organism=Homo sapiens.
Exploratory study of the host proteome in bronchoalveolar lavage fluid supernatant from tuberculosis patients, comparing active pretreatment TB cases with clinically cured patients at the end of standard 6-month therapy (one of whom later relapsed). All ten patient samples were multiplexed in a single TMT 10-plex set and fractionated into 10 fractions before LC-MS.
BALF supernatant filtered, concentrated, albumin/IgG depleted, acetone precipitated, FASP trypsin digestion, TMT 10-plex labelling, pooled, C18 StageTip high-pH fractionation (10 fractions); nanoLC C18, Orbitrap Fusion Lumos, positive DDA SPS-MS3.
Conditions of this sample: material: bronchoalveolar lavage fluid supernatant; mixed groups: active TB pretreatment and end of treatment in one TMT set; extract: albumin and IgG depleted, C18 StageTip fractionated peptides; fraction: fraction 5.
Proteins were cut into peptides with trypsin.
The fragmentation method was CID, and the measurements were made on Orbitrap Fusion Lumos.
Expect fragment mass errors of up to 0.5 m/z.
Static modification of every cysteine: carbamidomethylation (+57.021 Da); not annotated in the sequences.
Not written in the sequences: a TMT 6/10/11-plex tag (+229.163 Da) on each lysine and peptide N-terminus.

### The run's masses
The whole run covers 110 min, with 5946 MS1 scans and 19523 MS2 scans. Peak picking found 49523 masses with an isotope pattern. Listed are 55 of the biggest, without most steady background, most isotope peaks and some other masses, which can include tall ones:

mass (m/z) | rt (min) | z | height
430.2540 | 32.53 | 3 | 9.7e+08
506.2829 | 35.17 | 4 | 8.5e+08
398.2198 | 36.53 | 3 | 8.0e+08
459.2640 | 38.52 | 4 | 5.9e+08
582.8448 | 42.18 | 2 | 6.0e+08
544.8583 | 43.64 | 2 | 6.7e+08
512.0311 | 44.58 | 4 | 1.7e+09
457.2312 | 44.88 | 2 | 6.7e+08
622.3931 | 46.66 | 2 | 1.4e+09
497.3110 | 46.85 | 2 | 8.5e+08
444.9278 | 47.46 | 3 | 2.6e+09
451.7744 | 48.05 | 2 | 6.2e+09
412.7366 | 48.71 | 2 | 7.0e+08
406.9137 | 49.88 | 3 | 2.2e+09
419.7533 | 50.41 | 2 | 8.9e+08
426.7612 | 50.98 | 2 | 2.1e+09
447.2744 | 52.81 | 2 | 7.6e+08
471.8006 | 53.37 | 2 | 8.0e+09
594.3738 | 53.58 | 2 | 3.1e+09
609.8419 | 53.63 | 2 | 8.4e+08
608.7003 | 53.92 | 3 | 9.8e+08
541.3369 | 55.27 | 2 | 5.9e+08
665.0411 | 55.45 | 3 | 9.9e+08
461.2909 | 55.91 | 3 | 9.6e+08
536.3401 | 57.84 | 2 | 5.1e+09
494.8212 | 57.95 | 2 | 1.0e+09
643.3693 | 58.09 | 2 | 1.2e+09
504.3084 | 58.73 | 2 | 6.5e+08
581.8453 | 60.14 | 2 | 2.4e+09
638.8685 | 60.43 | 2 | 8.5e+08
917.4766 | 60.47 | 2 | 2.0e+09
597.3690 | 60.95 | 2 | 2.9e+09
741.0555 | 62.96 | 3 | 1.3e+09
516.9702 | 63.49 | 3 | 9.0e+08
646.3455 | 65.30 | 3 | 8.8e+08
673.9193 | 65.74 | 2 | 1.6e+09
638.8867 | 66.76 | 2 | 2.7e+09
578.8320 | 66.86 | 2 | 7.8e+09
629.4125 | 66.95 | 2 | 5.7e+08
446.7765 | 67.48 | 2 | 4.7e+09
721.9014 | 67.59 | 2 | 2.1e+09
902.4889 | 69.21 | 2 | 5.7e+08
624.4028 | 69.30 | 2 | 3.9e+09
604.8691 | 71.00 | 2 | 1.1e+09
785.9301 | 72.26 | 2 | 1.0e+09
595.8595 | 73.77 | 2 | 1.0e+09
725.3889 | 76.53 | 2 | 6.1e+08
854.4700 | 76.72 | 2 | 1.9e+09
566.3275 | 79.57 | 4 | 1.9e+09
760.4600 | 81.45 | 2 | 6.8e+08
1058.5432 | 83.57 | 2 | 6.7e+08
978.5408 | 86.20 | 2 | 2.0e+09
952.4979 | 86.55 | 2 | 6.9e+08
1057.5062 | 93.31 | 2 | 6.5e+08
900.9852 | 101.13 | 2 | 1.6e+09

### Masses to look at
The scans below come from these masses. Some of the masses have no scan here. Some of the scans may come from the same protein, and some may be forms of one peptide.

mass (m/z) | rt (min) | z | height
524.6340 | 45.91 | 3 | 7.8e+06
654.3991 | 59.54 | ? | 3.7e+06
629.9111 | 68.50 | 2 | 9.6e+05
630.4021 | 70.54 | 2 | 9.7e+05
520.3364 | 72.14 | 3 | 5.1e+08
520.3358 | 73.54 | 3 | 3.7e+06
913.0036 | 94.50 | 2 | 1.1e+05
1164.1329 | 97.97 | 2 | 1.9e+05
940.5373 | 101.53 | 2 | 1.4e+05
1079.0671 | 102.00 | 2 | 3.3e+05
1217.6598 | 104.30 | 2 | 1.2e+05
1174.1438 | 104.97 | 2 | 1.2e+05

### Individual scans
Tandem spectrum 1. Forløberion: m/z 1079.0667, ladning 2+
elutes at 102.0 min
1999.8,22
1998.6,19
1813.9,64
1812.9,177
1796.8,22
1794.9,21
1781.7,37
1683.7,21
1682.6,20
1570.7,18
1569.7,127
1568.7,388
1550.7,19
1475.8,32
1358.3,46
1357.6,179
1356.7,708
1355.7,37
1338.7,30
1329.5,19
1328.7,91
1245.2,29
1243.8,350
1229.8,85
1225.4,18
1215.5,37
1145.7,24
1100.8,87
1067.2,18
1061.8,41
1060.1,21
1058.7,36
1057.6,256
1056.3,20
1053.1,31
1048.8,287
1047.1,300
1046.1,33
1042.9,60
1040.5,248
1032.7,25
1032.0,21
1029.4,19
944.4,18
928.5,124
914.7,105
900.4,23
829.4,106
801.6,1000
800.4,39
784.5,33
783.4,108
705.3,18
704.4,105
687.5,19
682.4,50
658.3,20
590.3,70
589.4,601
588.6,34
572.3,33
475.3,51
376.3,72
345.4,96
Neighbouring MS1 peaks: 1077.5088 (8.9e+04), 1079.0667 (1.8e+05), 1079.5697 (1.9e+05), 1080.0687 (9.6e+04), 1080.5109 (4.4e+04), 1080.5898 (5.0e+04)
Peak annotations:
mz,ion
376.3,y(1)
475.3,y(2)
589.4,y(3)
704.4,y(4)
801.6,y(5)
914.7,y(6)
1100.8,y(7)
1229.8,y(8)
1328.7,y(9)
1475.8,y(10)
1812.9,y(13)
345.4,b(1)
682.4,b(4)
829.4,b(5)
928.5,b(6)
1057.6,b(7)
1243.8,b(8)
1356.7,b(9)
1568.7,b(11)
1781.7,b(13)
572.3,y(3)-NH3
783.4,y(5)-H2O
1794.9,y(13)-H2O
1040.5,b(7)-NH3
1338.7,b(9)-H2O
1550.7,b(11)-H2O
900.4,a(6)
1215.5,a(8)
590.3,y(3) isotope
705.3,y(4) isotope
1058.7,b(7) isotope
1329.5,y(9) isotope
1357.6,b(9) isotope
1569.7,b(11) isotope
1813.9,y(13) isotope
Top candidate: N(+0.98)SSYFVEWIPN(+0.98)NVK
Confidence in the match: 90%
Competing matches: N(+0.98)SSYFVEWIPNN(+0.98)VK, 5%

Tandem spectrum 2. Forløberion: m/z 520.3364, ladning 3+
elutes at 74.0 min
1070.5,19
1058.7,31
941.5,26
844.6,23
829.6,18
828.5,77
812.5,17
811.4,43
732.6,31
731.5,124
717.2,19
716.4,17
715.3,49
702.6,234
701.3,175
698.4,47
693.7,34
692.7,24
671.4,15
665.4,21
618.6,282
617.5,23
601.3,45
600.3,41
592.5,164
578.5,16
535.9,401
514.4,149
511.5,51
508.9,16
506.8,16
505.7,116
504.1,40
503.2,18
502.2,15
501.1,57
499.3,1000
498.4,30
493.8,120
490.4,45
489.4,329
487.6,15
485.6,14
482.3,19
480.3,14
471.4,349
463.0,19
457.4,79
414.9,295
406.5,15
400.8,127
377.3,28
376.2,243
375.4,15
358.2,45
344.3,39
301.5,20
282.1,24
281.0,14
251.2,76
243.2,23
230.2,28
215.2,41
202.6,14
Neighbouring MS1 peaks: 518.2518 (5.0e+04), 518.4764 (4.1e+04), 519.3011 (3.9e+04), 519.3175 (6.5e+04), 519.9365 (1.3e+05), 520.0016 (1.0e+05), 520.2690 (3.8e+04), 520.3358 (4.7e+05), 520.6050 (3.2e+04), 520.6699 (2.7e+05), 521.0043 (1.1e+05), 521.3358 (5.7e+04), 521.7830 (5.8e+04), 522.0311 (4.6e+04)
Peak annotations:
mz,ion
376.2,y(1)
489.4,y(2)
601.3,y(8)++
600.3,b(3)
400.8,b(5)++
535.9,b(7)++
414.9,y(5)-H2O++
471.4,y(2)-H2O or y(6)-H2O++
592.5,b(8)++ or y(8)-H2O++
514.4,precursor-H2O+++
377.3,y(1) isotope
490.4,y(2) isotope
Top candidate: QEIISR(+0.98)ILK
Confidence in the match: 65%
Competing matches: something unlisted, 35%

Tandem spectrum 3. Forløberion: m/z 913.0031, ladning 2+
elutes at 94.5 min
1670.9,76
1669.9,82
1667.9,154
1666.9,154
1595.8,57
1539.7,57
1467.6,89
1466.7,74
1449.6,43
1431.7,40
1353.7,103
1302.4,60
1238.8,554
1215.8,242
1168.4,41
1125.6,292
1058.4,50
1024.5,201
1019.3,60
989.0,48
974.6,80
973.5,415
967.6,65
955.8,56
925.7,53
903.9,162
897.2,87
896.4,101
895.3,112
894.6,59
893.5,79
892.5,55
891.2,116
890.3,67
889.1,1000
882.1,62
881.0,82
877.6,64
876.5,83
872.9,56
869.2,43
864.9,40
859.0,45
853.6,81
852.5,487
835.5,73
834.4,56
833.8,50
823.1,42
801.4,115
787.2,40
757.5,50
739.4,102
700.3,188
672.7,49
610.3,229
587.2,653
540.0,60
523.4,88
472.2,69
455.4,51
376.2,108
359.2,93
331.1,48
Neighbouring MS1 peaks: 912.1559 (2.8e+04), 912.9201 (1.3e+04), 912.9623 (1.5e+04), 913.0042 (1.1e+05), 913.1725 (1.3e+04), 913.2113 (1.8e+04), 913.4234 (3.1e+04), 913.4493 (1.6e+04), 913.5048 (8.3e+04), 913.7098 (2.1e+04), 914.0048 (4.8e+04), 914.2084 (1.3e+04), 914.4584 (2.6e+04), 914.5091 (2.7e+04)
Peak annotations:
mz,ion
376.2,y(1)
523.4,y(2)
610.3,y(3)
739.4,y(4)
852.5,y(5)
967.6,y(6)
1024.5,y(7)
1125.6,y(8)
1238.8,y(9)
1353.7,y(10)
1466.7,y(11)
359.2,b(1)
472.2,b(2)
587.2,b(3)
700.3,b(4)
801.4,b(5)
973.5,b(7)
1215.8,b(9)
835.5,y(5)-NH3
1431.7,b(11)-H2O
331.1,a(1)
903.9,precursor-H2O++
853.6,y(5) isotope
974.6,b(7) isotope
Top candidate: ELDLTGDLESFK
Confidence in the match: 99%

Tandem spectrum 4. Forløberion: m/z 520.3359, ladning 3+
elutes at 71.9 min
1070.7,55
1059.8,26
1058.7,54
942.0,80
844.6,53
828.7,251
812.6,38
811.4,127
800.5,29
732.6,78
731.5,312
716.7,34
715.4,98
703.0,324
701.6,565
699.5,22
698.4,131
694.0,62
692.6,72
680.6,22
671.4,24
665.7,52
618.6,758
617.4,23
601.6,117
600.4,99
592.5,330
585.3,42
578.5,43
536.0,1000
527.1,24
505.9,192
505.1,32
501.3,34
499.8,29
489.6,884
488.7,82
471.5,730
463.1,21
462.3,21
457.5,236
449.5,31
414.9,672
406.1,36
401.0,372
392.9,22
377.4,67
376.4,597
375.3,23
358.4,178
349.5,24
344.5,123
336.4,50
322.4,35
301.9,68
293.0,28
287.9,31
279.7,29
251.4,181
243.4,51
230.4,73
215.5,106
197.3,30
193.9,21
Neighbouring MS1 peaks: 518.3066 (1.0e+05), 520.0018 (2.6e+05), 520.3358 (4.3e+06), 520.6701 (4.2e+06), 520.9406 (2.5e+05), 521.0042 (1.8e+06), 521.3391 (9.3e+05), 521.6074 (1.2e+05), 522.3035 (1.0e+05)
Peak annotations:
mz,ion
376.4,y(1)
489.6,y(2)
601.6,y(8)++
600.4,b(3)
800.5,b(5)
401.0,b(5)++
1070.7,b(7)
536.0,b(7)++
592.5,b(8)++
828.7,y(5)-H2O
471.5,y(2)-H2O or y(6)-H2O++
377.4,y(1) isotope
Top candidate: QEIISR(+0.98)ILK
Confidence in the match: 40%
Competing matches: Q(+0.98)EIISRILK, 5%; something unlisted, 55%

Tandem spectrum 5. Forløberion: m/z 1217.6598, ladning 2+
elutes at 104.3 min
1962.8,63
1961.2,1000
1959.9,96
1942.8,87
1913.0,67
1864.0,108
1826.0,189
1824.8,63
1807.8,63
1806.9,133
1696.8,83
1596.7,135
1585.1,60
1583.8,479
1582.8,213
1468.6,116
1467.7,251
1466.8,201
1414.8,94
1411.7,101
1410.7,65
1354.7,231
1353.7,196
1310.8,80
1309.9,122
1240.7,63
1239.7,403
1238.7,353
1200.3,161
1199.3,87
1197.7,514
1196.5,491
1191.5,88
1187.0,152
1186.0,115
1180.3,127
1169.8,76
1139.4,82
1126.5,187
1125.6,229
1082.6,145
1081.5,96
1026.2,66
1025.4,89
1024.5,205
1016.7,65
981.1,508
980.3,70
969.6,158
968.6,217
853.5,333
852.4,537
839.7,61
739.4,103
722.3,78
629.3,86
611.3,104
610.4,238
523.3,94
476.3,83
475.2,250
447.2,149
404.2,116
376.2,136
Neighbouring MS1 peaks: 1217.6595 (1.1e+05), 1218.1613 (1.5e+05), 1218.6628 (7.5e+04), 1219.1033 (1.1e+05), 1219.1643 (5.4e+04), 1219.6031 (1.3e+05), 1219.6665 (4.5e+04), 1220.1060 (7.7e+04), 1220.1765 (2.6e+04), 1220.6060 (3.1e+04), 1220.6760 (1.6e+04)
Relative to scan 3, this peptide measures about 609.31 Da heavier. Shared peaks include scan 3's y(3), y(4), y(5), y(7), y(8), y(9), y(10) and y(11). Moved by the same mass: scan 3's b(1) to 968.6 (b(8) here), b(2) to 1081.5 (b(9) here), b(3) to 1196.5 (b(10) here), b(5) to 1410.7 (b(12) here), b(7) to 1582.8 (b(14) here).
Peak annotations:
mz,ion
523.3,y(2)
610.4,y(3)
739.4,y(4)
852.4,y(5)
1024.5,y(7)
1125.6,y(8)
1238.7,y(9)
1353.7,y(10)
1466.8,y(11)
1959.9,y(16)
980.3,y(16)++
404.2,b(2)
475.2,b(3)
629.3,b(5)
968.6,b(8)
1081.5,b(9)
1196.5,b(10)
1410.7,b(12)
1467.7,b(13)
1582.8,b(14)
1824.8,b(16)
722.3,y(4)-NH3
1806.9,b(16)-H2O
447.2,a(3)
376.2,a(2) or y(1)
476.3,b(3) isotope
853.5,y(5) isotope
969.6,b(8) isotope
1025.4,y(7) isotope
1126.5,y(8) isotope
1468.6,b(13) isotope
Top candidate: SSAPGPLELDLTGDLESFK
Confidence in the match: 99%

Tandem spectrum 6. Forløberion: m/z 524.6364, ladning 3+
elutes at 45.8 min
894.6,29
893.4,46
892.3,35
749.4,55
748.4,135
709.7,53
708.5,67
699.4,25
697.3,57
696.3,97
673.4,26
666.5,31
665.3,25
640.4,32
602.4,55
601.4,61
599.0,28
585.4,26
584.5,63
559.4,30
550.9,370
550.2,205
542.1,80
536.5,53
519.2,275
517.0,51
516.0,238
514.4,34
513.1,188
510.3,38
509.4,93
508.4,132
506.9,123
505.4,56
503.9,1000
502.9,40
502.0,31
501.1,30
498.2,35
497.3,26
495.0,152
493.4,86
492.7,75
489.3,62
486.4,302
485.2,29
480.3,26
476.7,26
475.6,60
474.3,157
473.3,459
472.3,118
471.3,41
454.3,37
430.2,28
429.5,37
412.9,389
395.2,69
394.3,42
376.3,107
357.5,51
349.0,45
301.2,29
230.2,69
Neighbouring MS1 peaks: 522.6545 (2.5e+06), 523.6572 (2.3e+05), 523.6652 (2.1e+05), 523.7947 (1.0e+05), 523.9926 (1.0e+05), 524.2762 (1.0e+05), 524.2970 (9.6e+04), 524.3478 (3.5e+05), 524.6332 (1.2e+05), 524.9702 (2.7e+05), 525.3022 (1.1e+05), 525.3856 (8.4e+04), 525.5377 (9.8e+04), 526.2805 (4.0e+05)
Peak annotations:
mz,ion
376.3,y(1)
473.3,y(2)
601.4,y(3)
748.4,y(4)
550.9,y(7)++
472.3,b(2)
559.4,b(3)
696.3,b(4)
412.9,b(5)++
486.4,b(6)++
550.2,b(7)++
454.3,b(2)-H2O
474.3,y(2) isotope
697.3,b(4) isotope
749.4,y(4) isotope
Top candidate: IESHQFQPK
Confidence in the match: 99%

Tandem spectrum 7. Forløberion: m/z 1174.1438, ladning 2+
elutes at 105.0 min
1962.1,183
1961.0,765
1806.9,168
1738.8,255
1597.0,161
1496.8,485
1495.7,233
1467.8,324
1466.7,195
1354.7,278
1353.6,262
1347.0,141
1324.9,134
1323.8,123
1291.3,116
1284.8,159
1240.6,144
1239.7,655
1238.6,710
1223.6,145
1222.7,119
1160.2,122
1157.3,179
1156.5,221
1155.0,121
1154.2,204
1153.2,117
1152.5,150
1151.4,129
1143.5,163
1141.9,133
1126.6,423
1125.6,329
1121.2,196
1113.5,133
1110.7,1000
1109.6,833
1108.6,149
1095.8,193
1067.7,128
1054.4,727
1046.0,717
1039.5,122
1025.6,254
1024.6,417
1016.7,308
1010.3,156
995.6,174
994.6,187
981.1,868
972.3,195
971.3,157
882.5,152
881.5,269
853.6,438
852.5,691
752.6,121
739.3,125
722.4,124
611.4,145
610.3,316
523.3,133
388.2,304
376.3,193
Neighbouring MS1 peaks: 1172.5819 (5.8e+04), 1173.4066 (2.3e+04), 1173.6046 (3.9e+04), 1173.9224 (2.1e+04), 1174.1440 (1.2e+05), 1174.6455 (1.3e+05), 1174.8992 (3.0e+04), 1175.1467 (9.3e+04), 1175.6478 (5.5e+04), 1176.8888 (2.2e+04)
Relative to scan 5, the neutral mass is about 87.03 Da lighter. Recurring here: that scan's y(3), y(4), y(5), y(7), y(8), y(9), y(10) and y(11). Shifted by that mass: scan 5's b(3) to 388.2 (b(2) here), b(8) to 881.5 (b(7) here), b(9) to 994.6 (b(8) here), b(10) to 1109.6 (b(9) here), b(12) to 1323.8 (b(11) here).
Peak annotations:
mz,ion
376.3,y(1)
523.3,y(2)
610.3,y(3)
739.3,y(4)
852.5,y(5)
1024.6,y(7)
1125.6,y(8)
1238.6,y(9)
1353.6,y(10)
1466.7,y(11)
388.2,b(2)
752.6,b(6)
881.5,b(7)
994.6,b(8)
1109.6,b(9)
1222.7,b(10)
1323.8,b(11)
1495.7,b(13)
722.4,y(4)-NH3
1108.6,y(8)-NH3
1806.9,b(16)-H2O
611.4,y(3) isotope
853.6,y(5) isotope
882.5,b(7) isotope
1025.6,y(7) isotope
1239.7,y(9) isotope
1354.7,y(10) isotope
Top candidate: SAPGPLELDLTGDLESFK
Confidence in the match: 99%

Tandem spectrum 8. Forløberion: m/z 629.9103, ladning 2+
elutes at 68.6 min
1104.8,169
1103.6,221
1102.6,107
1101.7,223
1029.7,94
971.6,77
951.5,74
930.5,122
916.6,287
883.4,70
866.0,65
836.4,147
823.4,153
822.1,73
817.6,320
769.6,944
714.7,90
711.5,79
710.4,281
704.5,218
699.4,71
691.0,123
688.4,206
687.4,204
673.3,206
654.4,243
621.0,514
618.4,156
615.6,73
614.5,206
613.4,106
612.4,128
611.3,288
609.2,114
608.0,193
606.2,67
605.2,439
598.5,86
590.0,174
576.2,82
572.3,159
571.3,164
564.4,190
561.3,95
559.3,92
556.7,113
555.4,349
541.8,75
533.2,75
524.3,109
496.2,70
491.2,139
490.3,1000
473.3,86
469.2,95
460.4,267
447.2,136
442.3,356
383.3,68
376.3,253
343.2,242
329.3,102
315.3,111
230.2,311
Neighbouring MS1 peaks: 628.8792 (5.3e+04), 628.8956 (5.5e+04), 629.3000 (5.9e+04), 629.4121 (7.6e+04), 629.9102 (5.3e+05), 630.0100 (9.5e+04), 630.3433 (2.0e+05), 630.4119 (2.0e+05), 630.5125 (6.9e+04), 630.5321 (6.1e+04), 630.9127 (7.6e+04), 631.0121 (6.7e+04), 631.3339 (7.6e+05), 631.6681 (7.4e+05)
Peak annotations:
mz,ion
376.3,y(1)
490.3,y(2)
605.2,y(3)
704.5,y(4)
817.6,y(5)
916.6,y(6)
343.2,b(1)
442.3,b(2)
555.4,b(3)
654.4,b(4)
769.6,b(5)
883.4,b(6)
473.3,y(2)-NH3
687.4,y(4)-NH3
315.3,a(1)
621.0,precursor-H2O++
491.2,y(2) isotope
606.2,y(3) isotope
Top candidate: IVLVDNK
Confidence in the match: 99%

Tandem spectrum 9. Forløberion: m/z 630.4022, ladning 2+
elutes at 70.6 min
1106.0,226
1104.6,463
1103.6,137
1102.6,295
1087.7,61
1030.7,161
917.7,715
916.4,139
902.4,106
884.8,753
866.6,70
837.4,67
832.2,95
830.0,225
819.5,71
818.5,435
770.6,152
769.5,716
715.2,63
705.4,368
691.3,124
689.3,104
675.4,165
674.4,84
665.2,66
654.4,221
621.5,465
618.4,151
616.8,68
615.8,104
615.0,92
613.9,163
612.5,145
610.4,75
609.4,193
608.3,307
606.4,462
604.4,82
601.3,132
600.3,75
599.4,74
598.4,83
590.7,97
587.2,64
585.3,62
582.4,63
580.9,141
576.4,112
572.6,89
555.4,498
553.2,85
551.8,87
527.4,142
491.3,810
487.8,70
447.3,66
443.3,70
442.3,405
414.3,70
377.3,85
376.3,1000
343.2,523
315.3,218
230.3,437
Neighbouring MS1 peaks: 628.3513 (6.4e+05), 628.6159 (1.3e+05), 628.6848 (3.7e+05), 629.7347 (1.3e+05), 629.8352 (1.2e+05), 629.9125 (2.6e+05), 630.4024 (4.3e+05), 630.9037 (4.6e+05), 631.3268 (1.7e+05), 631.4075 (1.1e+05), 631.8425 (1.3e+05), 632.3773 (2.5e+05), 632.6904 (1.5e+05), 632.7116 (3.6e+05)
Against scan 8, the neutral mass is about 0.98 Da heavier. Recurring here: scan 8's b(1), b(2), b(3), b(4), b(5) and y(1).
Peak annotations:
mz,ion
376.3,y(1)
491.3,y(2)
606.4,y(3)
705.4,y(4)
818.5,y(5)
917.7,y(6)
343.2,b(1)
442.3,b(2)
555.4,b(3)
654.4,b(4)
769.5,b(5)
866.6,b(6)-H2O
315.3,a(1)
414.3,a(2)
527.4,a(3)
621.5,precursor-H2O++
377.3,y(1) isotope
443.3,b(2) isotope
770.6,b(5) isotope
819.5,y(5) isotope
Top candidate: IVLVDN(+0.98)K
Confidence in the match: 99%

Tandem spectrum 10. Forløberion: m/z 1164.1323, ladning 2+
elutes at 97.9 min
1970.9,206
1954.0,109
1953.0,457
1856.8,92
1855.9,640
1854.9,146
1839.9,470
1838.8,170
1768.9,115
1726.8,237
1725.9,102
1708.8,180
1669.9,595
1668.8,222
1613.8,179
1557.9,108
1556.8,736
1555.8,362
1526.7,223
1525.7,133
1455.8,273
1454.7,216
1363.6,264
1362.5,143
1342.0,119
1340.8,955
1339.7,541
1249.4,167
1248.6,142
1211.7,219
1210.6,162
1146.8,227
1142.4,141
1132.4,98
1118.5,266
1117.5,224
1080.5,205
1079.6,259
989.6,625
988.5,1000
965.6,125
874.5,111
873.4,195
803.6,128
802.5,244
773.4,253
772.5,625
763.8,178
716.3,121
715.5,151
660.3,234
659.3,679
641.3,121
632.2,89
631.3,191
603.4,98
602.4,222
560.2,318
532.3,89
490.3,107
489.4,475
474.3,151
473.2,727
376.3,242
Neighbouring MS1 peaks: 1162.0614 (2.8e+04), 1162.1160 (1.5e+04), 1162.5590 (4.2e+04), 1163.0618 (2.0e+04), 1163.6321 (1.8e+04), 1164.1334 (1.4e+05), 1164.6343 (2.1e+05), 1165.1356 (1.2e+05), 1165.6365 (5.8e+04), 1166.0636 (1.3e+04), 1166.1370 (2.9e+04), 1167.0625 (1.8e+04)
Peak annotations:
mz,ion
376.3,y(1)
489.4,y(2)
602.4,y(3)
715.5,y(4)
802.5,y(5)
965.6,y(6)
1079.6,y(7)
1210.6,y(8)
1339.7,y(9)
1454.7,y(10)
1555.8,y(11)
1668.8,y(12)
1854.9,y(14)
473.2,b(2)
560.2,b(3)
659.3,b(4)
772.5,b(5)
873.4,b(6)
988.5,b(7)
1117.5,b(8)
1248.6,b(9)
1362.5,b(10)
1525.7,b(11)
1725.9,b(13)
1838.8,b(14)
1953.0,y(15)-NH3
641.3,b(4)-H2O
1708.8,b(13)-NH3
532.3,a(3)
631.3,a(4)
474.3,b(2) isotope
490.3,y(2) isotope
603.4,y(3) isotope
660.3,b(4) isotope
773.4,b(5) isotope
803.6,y(5) isotope
874.5,b(6) isotope
989.6,b(7) isotope
1080.5,y(7) isotope
1954.0,y(15)-NH3 isotope
Top candidate: QDSVITDEMNYSLILK
Confidence in the match: 99%

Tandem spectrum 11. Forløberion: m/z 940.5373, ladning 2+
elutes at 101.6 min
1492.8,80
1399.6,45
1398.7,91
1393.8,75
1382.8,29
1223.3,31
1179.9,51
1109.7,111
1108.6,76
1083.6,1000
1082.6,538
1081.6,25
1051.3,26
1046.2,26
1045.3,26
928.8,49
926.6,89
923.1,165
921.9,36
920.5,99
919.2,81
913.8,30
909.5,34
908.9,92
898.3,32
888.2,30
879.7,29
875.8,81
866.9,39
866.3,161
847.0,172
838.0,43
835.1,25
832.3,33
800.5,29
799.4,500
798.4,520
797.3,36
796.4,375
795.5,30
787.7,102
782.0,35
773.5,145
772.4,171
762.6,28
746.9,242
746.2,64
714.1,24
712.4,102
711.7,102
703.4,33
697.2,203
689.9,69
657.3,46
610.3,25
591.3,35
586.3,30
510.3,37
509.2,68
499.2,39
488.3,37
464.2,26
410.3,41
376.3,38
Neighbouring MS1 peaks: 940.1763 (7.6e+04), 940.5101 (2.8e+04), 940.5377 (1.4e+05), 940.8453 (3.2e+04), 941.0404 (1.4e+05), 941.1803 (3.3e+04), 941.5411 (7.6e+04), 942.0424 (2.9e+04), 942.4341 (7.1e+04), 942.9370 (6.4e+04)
Peak annotations:
mz,ion
488.3,y(5)
798.4,y(8)
1108.6,y(11)
499.2,b(3)
586.3,b(4)
657.3,b(5)
772.4,b(6)
1082.6,b(9)
Top candidate: VAVSADPNVPNVVVTGL
Confidence in the match: 70%
Competing matches: something unlisted, 30%

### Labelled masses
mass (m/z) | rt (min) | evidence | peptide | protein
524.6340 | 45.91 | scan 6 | IESHQFQPK | CAPZA1
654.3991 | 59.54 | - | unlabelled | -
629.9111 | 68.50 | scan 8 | IVLVDNK | JCHAIN
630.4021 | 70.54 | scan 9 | IVLVDN(+0.98)K | JCHAIN
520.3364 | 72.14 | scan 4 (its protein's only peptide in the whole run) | QEIISR(+0.98)ILK (only a guess) | CFAP74, if the peptide is right (rests on one peptide)
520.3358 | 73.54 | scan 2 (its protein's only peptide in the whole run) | QEIISR(+0.98)ILK (uncertain) | CFAP74, if the peptide is right (rests on one peptide)
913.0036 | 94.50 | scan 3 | ELDLTGDLESFK | ARHGDIA
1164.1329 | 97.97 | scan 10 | QDSVITDEMNYSLILK | GCLC
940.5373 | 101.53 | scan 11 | VAVSADPNVPNVVVTGL (uncertain) | ARHGDIA, if the peptide is right
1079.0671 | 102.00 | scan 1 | N(+0.98)SSYFVEWIPN(+0.98)NVK (site uncertain) | TUBB4B (or a close relative)
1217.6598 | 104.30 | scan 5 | SSAPGPLELDLTGDLESFK | ARHGDIA
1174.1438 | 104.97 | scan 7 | SAPGPLELDLTGDLESFK | ARHGDIA

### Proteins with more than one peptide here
- Scans 3, 5 and 7: 3 peptides of Rho GDP-dissociation inhibitor 1 (ARHGDIA, P52565). These scans cover residues 80-98 of its 204 residues. Scan 11 may belong here too.